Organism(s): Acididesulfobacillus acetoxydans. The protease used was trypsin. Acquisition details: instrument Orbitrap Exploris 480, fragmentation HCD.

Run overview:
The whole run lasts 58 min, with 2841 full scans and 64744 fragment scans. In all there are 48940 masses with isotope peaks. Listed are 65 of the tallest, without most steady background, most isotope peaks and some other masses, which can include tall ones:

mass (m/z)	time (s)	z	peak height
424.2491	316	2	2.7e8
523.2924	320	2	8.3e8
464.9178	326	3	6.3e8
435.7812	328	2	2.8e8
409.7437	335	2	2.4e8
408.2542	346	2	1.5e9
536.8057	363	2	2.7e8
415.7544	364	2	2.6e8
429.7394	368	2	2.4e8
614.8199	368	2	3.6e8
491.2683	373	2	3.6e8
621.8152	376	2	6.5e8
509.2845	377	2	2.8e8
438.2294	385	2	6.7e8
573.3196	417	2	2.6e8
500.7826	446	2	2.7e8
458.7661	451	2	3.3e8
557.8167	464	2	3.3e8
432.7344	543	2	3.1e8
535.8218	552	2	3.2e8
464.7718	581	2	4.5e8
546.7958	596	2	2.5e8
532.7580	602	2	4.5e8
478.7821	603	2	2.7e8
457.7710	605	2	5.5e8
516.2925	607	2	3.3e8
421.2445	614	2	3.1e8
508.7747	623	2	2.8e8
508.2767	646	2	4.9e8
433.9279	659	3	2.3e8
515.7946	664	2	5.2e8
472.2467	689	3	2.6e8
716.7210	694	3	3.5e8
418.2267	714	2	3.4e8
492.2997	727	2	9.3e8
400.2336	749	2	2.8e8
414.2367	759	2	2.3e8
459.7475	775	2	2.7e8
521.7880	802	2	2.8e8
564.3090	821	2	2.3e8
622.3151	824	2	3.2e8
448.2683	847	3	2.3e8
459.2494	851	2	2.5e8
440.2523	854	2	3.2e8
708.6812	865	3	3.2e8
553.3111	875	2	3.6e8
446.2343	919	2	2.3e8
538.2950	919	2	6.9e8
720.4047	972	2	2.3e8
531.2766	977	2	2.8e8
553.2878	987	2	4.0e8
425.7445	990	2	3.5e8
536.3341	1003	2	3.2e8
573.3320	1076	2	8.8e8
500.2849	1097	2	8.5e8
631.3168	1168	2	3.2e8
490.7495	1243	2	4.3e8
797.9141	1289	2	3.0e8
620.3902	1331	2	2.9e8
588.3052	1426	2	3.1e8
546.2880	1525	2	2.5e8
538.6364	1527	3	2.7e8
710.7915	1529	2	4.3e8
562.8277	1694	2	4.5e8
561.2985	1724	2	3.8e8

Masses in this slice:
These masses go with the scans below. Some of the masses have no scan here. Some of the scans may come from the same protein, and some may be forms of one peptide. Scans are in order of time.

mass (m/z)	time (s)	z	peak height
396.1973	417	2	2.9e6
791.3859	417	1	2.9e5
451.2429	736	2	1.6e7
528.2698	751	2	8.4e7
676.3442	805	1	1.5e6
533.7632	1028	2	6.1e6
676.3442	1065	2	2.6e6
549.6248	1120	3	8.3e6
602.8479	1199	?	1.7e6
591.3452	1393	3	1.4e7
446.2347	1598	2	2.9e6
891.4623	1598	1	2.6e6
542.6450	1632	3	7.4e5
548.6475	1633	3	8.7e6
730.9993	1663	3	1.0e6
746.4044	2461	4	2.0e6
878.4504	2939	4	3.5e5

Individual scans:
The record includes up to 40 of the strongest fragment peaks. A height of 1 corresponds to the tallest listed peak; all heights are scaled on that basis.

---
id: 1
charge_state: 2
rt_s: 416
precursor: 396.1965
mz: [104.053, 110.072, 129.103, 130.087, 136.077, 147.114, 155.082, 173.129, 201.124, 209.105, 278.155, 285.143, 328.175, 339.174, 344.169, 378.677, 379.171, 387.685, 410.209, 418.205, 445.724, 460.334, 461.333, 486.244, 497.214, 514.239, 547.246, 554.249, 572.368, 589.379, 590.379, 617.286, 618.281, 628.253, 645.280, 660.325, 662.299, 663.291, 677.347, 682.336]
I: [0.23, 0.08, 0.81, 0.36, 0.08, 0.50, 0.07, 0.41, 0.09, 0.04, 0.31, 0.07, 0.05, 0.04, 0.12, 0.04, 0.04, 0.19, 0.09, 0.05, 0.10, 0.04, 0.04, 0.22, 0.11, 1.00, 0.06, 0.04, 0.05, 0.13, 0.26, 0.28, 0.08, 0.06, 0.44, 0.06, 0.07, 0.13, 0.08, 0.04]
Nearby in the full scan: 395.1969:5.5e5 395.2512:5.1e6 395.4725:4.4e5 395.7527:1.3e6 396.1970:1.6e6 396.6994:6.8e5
Candidate: NGRGEMK
P(correct): 95%
Fragment assignments:
m/z 104.05: imm(M)
m/z 129.10: y1-H2O
m/z 130.09: y1-NH3
m/z 147.11: y1
m/z 278.16: y2
m/z 328.18: b3
m/z 339.17: y6++
m/z 387.69: prec-NH3++
m/z 486.24: a5
m/z 497.21: b5-NH3
m/z 514.24: b5
m/z 617.29: a6
m/z 628.25: b6-NH3
m/z 645.28: b6
m/z 677.35: y6

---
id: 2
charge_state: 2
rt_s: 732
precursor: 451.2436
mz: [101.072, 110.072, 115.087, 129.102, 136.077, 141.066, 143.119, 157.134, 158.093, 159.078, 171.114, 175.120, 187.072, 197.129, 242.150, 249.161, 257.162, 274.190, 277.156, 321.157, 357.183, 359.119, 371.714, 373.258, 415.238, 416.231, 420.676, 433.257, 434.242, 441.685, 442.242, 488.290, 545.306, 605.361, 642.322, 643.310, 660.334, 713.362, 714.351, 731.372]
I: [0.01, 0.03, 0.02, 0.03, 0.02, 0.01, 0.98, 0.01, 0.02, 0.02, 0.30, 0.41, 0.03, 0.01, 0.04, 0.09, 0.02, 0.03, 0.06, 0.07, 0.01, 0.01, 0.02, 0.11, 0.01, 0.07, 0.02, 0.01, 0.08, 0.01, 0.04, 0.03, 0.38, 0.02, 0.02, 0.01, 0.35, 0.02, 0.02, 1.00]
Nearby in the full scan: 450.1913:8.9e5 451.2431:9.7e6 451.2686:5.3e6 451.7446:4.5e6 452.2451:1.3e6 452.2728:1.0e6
Candidate: GIADGDVVR
P(correct): 99%
Fragment assignments:
m/z 143.12: a2
m/z 158.09: y1-NH3
m/z 159.08: AD-CO internal
m/z 171.11: b2
m/z 175.12: y1
m/z 187.07: AD internal
m/z 242.15: b3
m/z 257.16: y2-NH3
m/z 274.19: y2
m/z 359.12: ADGD internal
m/z 373.26: y3
m/z 442.24: prec-H2O++
m/z 488.29: y4
m/z 545.31: y5
m/z 642.32: y6-H2O
m/z 643.31: y6-NH3
m/z 660.33: y6
m/z 713.36: y7-H2O
m/z 714.35: y7-NH3
m/z 731.37: y7

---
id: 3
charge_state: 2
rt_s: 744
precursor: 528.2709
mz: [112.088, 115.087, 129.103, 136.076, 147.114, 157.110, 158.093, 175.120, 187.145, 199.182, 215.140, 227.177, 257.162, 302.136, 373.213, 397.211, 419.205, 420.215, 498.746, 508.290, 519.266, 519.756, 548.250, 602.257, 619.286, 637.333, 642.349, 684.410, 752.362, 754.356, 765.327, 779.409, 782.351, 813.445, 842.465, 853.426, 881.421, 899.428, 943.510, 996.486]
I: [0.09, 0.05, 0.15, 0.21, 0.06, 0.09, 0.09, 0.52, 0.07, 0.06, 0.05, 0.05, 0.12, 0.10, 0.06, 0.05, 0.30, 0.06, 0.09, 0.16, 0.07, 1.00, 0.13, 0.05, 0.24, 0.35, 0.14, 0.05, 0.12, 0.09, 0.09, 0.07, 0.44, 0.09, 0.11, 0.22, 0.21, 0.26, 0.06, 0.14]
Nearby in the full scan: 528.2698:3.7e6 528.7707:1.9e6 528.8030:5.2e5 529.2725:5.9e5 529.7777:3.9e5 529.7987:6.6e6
Candidate: RFDEAYVR
P(correct): 99%
Fragment assignments:
m/z 112.09: imm(R-NH3)
m/z 136.08: imm(Y)
m/z 157.11: y1-H2O
m/z 158.09: y1-NH3
m/z 175.12: y1
m/z 257.16: y2-NH3
m/z 419.21: b3
m/z 508.29: y4
m/z 519.27: prec-H2O++
m/z 519.76: prec-NH3++
m/z 548.25: b4
m/z 602.26: b5-NH3
m/z 619.29: b5
m/z 637.33: y5
m/z 752.36: y6
m/z 754.36: a6
m/z 765.33: b6-NH3
m/z 782.35: b6
m/z 853.43: a7
m/z 881.42: b7
m/z 899.43: y7

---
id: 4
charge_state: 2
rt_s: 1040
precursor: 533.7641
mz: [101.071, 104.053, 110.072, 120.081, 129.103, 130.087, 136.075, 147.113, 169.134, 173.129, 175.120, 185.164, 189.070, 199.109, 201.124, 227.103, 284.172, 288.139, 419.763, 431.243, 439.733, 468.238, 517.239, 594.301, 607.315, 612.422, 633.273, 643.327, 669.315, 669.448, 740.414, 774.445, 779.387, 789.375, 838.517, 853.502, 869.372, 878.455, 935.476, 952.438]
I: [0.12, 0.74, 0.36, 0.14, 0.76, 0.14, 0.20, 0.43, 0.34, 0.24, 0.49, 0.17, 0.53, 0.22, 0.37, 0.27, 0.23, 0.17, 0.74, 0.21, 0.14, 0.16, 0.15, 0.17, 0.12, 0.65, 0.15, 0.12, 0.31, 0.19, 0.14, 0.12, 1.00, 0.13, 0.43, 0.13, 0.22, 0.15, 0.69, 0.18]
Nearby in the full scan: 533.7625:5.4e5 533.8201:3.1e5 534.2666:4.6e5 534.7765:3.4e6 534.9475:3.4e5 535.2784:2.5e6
Candidate: MGVGQYFHK
P(correct): 99%
Fragment assignments:
m/z 101.07: imm(Q)
m/z 104.05: imm(M)
m/z 110.07: imm(H)
m/z 120.08: imm(F)
m/z 129.10: y1-H2O
m/z 130.09: y1-NH3
m/z 136.08: imm(Y)
m/z 147.11: y1
m/z 189.07: b2
m/z 284.17: y2
m/z 288.14: b3
m/z 431.24: y3
m/z 439.73: y7++
m/z 468.24: y8++
m/z 594.30: y4
m/z 779.39: y6
m/z 878.46: y7
m/z 935.48: y8

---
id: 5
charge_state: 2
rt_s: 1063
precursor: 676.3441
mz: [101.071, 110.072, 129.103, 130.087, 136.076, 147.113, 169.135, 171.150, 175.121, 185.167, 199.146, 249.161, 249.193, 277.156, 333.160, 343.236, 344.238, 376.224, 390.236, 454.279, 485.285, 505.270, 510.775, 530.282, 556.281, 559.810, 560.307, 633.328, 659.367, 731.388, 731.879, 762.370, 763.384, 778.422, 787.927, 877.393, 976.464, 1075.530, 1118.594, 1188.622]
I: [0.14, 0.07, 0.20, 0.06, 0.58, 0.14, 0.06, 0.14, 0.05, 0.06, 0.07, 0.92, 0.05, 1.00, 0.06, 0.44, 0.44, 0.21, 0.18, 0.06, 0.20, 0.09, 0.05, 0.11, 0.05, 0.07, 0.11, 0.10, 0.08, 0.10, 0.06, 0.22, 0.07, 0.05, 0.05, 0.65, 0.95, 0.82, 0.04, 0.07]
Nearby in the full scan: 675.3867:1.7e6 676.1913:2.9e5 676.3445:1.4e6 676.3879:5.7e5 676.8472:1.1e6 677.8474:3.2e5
Candidate: YLVVDEQDGSVK
P(correct): 99%
Fragment assignments:
m/z 101.07: imm(Q)
m/z 129.10: y1-H2O
m/z 130.09: y1-NH3
m/z 136.08: imm(Y)
m/z 147.11: y1
m/z 171.15: VV-CO internal
m/z 199.15: VV internal
m/z 249.16: a2
m/z 277.16: b2
m/z 376.22: b3
m/z 390.24: y4
m/z 505.27: y5
m/z 633.33: y6
m/z 762.37: y7
m/z 877.39: y8
m/z 976.46: y9
m/z 1075.53: y10
m/z 1188.62: y11

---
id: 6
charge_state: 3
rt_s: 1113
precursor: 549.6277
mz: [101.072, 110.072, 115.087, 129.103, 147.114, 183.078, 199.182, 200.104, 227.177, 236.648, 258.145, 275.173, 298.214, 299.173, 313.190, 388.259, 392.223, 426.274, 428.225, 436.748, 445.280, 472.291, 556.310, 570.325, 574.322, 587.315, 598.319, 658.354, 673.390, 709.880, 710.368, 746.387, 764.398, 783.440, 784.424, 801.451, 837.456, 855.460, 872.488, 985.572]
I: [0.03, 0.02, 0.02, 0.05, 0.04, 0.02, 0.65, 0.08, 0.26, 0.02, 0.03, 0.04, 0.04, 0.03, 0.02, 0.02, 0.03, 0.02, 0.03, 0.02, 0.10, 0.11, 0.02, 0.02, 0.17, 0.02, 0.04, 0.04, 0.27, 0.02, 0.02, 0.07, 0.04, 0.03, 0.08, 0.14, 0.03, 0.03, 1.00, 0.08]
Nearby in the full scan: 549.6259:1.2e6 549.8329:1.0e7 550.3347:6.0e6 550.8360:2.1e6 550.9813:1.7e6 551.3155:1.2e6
Candidate: EVLHIGDPQADPTVR
P(correct): 90%
Fragment assignments:
m/z 101.07: imm(Q)
m/z 110.07: imm(H)
m/z 236.65: y4++
m/z 472.29: y4
m/z 587.32: y5
m/z 658.35: y6
m/z 709.88: y13++
m/z 746.39: b7-H2O
m/z 764.40: b7
Probable second peptide in the scan: LIAQVEGLQK, charge 2, m/z 549.83; its peaks: y1 147.11, b2 227.18, y2 275.17, b3 298.21, y3 388.26, b4 426.27, y4 445.28, y5 574.32, y6 673.39, y7 801.45, y8 872.49, y9 985.57

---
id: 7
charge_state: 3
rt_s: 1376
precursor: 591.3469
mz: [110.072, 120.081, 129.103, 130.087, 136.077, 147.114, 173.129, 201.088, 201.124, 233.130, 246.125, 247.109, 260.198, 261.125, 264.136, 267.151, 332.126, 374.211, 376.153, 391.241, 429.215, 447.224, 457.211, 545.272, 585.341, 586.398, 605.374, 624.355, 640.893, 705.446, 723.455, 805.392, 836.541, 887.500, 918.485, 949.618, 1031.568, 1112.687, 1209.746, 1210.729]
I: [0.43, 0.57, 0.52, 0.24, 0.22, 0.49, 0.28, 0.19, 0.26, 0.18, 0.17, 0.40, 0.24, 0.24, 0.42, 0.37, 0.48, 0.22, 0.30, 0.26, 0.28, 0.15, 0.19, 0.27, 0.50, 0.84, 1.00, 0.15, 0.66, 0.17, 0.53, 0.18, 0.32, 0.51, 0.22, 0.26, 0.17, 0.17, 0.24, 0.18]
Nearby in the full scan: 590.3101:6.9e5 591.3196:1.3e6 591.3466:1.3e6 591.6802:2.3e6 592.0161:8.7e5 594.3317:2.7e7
Candidate: QYTVAPYLIHPLTKK
P(correct): 99%
Fragment assignments:
m/z 110.07: imm(H)
m/z 129.10: y1-H2O
m/z 130.09: y1-NH3
m/z 136.08: imm(Y)
m/z 147.11: y1
m/z 173.13: TV-CO internal
m/z 201.12: TV internal
m/z 233.13: PY-CO internal
m/z 261.13: PY internal
m/z 264.14: a2
m/z 374.21: PYL internal
m/z 376.15: b3-NH3
m/z 545.27: b5-H2O
m/z 585.34: prec-H2O+++
m/z 586.40: y5
m/z 605.37: y10++
m/z 624.36: PYLIH internal
m/z 640.89: y11++
m/z 705.45: y6-H2O
m/z 723.46: y6
m/z 805.39: b7-H2O
m/z 836.54: y7
m/z 918.49: b8-H2O
m/z 949.62: y8
m/z 1031.57: b9-H2O
m/z 1112.69: y9
m/z 1209.75: y10

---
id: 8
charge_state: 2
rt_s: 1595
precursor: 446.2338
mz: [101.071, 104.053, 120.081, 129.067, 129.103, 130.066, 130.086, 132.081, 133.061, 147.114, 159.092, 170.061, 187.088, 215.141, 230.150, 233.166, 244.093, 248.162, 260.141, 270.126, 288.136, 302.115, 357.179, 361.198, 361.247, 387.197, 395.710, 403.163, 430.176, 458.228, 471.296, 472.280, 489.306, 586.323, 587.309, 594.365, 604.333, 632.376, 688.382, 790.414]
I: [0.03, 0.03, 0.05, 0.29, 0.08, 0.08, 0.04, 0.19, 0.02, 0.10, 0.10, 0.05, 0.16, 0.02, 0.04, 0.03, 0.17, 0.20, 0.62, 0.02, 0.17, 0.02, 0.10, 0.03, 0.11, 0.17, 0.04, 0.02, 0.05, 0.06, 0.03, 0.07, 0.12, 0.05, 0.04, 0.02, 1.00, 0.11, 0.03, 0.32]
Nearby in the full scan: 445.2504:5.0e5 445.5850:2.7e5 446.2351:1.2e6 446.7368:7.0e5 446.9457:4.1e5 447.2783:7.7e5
Candidate: TWDQLTK
P(correct): 99%
Fragment assignments:
m/z 101.07: imm(Q)
m/z 129.10: y1-H2O
m/z 130.09: y1-NH3
m/z 147.11: y1
m/z 159.09: imm(W)
m/z 215.14: LT internal
m/z 230.15: y2-H2O
m/z 244.09: DQ internal
m/z 248.16: y2
m/z 260.14: a2
m/z 270.13: b2-H2O
m/z 288.14: b2
m/z 302.12: WD internal
m/z 357.18: DQL internal
m/z 361.25: y3
m/z 387.20: y6-NH3++
m/z 395.71: y6++
m/z 403.16: b3
m/z 430.18: WDQ internal
m/z 458.23: DQLT internal
m/z 471.30: y4-H2O
m/z 472.28: y4-NH3
m/z 489.31: y4
m/z 586.32: y5-H2O
m/z 587.31: y5-NH3
m/z 604.33: y5
m/z 790.41: y6

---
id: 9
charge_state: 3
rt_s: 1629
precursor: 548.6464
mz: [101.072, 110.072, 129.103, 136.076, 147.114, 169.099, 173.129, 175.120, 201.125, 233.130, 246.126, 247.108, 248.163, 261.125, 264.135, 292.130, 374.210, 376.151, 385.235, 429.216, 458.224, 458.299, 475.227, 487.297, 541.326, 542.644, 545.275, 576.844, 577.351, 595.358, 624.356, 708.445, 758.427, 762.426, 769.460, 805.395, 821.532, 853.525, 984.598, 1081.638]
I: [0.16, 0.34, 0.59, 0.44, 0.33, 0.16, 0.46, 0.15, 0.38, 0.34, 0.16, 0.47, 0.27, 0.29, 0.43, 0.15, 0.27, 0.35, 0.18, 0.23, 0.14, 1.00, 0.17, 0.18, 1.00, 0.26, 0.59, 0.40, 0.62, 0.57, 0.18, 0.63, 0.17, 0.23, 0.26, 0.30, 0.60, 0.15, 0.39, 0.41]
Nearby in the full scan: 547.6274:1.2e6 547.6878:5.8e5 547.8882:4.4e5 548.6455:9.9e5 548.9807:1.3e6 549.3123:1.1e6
Against scan 7, the neutral mass is about 128.10 Da lighter. Shared peaks include scan 7's y1. Shifted by that mass: that scan's y5 to 458.30 (y4 here), y6 to 595.36 (y5 here), y7 to 708.45 (y6 here), y8 to 821.53 (y7 here), y9 to 984.60 (y8 here).
Candidate: QYTVAPYLIHPLTK
P(correct): 99%
Fragment assignments:
m/z 101.07: a1
m/z 110.07: imm(H)
m/z 129.10: y1-H2O
m/z 136.08: imm(Y)
m/z 147.11: y1
m/z 169.10: AP internal
m/z 173.13: TV-CO internal
m/z 201.13: TV internal
m/z 233.13: PY-CO internal
m/z 248.16: y2
m/z 261.13: PY internal
m/z 264.14: a2
m/z 292.13: b2
m/z 374.21: PYL internal
m/z 376.15: b3-NH3
m/z 458.30: y4
m/z 475.23: b4-NH3
m/z 487.30: PYLI internal
m/z 541.33: y9++
m/z 542.64: prec-H2O+++
m/z 545.28: b5-H2O
m/z 576.84: y10++
m/z 577.35: y5-H2O
m/z 595.36: y5
m/z 624.36: PYLIH internal
m/z 708.45: y6
m/z 758.43: y13++
m/z 805.40: b7-H2O
m/z 821.53: y7
m/z 984.60: y8
m/z 1081.64: y9

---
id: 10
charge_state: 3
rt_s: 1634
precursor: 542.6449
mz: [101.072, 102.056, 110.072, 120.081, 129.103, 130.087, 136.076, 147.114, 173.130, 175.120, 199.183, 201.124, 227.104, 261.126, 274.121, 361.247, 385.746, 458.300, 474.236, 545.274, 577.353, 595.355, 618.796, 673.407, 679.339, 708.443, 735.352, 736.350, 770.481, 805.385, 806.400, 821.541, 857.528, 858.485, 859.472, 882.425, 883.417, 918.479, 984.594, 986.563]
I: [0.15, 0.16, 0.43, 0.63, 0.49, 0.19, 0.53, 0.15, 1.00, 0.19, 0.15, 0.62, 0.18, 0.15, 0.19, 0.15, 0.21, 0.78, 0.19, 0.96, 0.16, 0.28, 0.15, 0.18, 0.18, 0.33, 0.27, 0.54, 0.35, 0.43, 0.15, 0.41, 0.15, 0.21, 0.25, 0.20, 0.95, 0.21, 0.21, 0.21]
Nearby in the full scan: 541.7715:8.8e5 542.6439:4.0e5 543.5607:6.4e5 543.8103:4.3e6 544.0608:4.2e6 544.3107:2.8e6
Relative to scan 9, the neutral mass is about 18.00 Da lighter. The peaks in common include that scan's y1, y4, y5, y6 and y8.
Candidate: QYT(-18.01)VAPYLIHPLTK
P(correct): 75%
Fragment assignments:
m/z 101.07: a1
m/z 110.07: imm(H)
m/z 129.10: y1-H2O
m/z 130.09: y1-NH3
m/z 136.08: imm(Y)
m/z 147.11: y1
m/z 261.13: PY internal
m/z 274.12: b2-H2O
m/z 361.25: y3
m/z 458.30: y4
m/z 474.24: b4
m/z 545.27: b5
m/z 577.35: y5-H2O
m/z 595.36: y5
m/z 708.44: y6
m/z 805.39: b7
m/z 918.48: b8
m/z 984.59: y8

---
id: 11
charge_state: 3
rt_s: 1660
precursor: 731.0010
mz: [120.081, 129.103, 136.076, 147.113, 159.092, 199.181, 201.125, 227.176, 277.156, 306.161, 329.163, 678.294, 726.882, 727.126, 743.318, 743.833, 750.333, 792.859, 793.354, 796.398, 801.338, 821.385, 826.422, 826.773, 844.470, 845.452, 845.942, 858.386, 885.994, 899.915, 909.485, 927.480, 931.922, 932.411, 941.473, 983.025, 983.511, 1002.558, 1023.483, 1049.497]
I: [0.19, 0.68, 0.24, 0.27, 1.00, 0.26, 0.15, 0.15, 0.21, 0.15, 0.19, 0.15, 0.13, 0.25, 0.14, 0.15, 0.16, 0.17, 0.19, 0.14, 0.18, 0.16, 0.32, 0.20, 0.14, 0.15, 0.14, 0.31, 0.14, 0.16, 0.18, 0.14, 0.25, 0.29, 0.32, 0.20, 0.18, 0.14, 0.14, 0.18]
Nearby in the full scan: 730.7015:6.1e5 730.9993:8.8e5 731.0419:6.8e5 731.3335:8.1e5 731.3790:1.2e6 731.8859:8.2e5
Candidate: AAWFMVDNYAQQM(+15.99)SDRNK
P(correct): 90%
Fragment assignments:
m/z 120.08: imm(F)
m/z 129.10: y1-H2O
m/z 136.08: imm(Y)
m/z 147.11: y1
m/z 159.09: imm(W)
m/z 329.16: b3
m/z 743.32: y12++
m/z 792.86: y13++
m/z 858.39: y14++
m/z 899.92: y15-CH4SO++
m/z 931.92: y15++

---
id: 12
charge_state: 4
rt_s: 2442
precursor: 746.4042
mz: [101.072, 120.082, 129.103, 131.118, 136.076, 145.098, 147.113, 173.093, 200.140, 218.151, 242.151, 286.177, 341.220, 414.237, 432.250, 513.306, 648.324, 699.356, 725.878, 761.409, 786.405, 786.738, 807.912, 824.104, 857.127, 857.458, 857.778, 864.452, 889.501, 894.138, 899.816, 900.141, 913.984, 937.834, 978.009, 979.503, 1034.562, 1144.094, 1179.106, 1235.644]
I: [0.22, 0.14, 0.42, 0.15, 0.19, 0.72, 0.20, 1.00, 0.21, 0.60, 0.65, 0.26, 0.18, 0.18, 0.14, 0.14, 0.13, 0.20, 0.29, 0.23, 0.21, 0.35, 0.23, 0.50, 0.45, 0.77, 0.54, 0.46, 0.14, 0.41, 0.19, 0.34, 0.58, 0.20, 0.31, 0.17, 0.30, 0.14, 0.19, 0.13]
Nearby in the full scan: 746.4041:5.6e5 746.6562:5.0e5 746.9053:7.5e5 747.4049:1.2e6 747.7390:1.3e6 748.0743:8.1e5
Candidate: TALQVLADTLNKYTPEYTAKITDVDAK
P(correct): 90%
Fragment assignments:
m/z 101.07: imm(Q)
m/z 129.10: y1-H2O
m/z 136.08: imm(Y)
m/z 145.10: a2
m/z 147.11: y1
m/z 173.09: b2
m/z 200.14: y2-H2O
m/z 218.15: y2
m/z 242.15: LQ internal
m/z 286.18: b3
m/z 341.22: LQV internal
m/z 414.24: b4
m/z 432.25: y4
m/z 513.31: b5
m/z 648.32: y6
m/z 725.88: y13++
m/z 761.41: y7
m/z 786.41: y21+++
m/z 786.74: y21+++ isotope
m/z 824.10: y22+++
m/z 857.13: y23+++
m/z 857.46: y23+++ isotope
m/z 889.50: y8
m/z 899.82: y24+++
m/z 1179.11: y21++
m/z 1235.64: y22++

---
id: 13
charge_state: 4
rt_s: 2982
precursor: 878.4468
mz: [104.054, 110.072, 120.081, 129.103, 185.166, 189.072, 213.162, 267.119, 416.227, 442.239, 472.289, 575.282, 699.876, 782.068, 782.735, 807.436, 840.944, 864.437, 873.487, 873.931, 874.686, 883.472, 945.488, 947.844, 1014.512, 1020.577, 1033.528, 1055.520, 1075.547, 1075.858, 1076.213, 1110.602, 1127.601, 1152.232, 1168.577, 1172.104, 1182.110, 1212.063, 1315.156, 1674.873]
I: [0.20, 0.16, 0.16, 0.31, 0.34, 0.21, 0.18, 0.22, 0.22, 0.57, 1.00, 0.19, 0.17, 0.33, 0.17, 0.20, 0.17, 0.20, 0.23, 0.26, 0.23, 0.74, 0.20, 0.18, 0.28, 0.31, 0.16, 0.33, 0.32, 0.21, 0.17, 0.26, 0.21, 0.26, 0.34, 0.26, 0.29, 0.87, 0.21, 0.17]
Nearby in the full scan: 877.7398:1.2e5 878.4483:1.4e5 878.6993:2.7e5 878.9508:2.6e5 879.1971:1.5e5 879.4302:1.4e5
Candidate: MGVGQYFHKTPDDFIKEVLHIGDPQADPTVR
P(correct): 90%
Fragment assignments:
m/z 104.05: imm(M)
m/z 110.07: imm(H)
m/z 120.08: imm(F)
m/z 185.17: VL-CO internal
m/z 189.07: b2
m/z 213.16: VL internal
m/z 442.24: y8++
m/z 472.29: y4
m/z 575.28: b10++
m/z 864.44: y23+++
m/z 873.93: prec-H2O++++
m/z 883.47: y8
m/z 1055.52: y10
m/z 1075.55: y19++
m/z 1168.58: y11
m/z 1172.10: b20++

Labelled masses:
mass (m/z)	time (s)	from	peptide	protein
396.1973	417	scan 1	NGRGEMK	Dimethyl sulfoxide reductase DmsA (A0A8S0WHC7)
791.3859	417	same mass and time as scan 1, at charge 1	NGRGEMK	Dimethyl sulfoxide reductase DmsA (A0A8S0WHC7)
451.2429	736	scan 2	GIADGDVVR	Dimethyl sulfoxide reductase DmsA (A0A8S0WHC7)
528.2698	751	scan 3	RFDEAYVR	Dimethyl sulfoxide reductase DmsA (A0A8S0WHC7)
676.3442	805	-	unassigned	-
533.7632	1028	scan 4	MGVGQYFHK	Dimethyl sulfoxide reductase DmsA (A0A8S0WHC7)
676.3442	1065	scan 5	YLVVDEQDGSVK	Dimethyl sulfoxide reductase DmsA (A0A8S0WHC7)
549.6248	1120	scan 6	EVLHIGDPQADPTVR	Dimethyl sulfoxide reductase DmsA (A0A8S0WHC7)
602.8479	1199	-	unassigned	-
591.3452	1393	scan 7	QYTVAPYLIHPLTKK	Dimethyl sulfoxide reductase DmsA (A0A8S0WHC7)
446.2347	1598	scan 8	TWDQLTK	Dimethyl sulfoxide reductase DmsA (A0A8S0WHC7)
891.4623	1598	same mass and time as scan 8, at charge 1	TWDQLTK	Dimethyl sulfoxide reductase DmsA (A0A8S0WHC7)
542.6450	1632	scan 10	QYT(-18.01)VAPYLIHPLTK (uncertain)	Dimethyl sulfoxide reductase DmsA (A0A8S0WHC7), if the peptide is right
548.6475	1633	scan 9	QYTVAPYLIHPLTK	Dimethyl sulfoxide reductase DmsA (A0A8S0WHC7)
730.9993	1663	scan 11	AAWFMVDNYAQQM(+15.99)SDRNK	Dimethyl sulfoxide reductase DmsA (A0A8S0WHC7)
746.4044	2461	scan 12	TALQVLADTLNKYTPEYTAKITDVDAK	Dimethyl sulfoxide reductase DmsA (A0A8S0WHC7)
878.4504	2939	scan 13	MGVGQYFHKTPDDFIKEVLHIGDPQADPTVR	Dimethyl sulfoxide reductase DmsA (A0A8S0WHC7)

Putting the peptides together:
- Scans 1, 2, 3, 4, 5, 6, 7, 8, 9, 11, 12 and 13: 12 peptides of Dimethyl sulfoxide reductase DmsA (DEACI_1722, A0A8S0WHC7). These scans cover residues 304-326, 341-352, 377-403, 503-520, 595-625, 628-634, 739-747 and 750-756 of its 826 residues. Scan 10 may belong here too.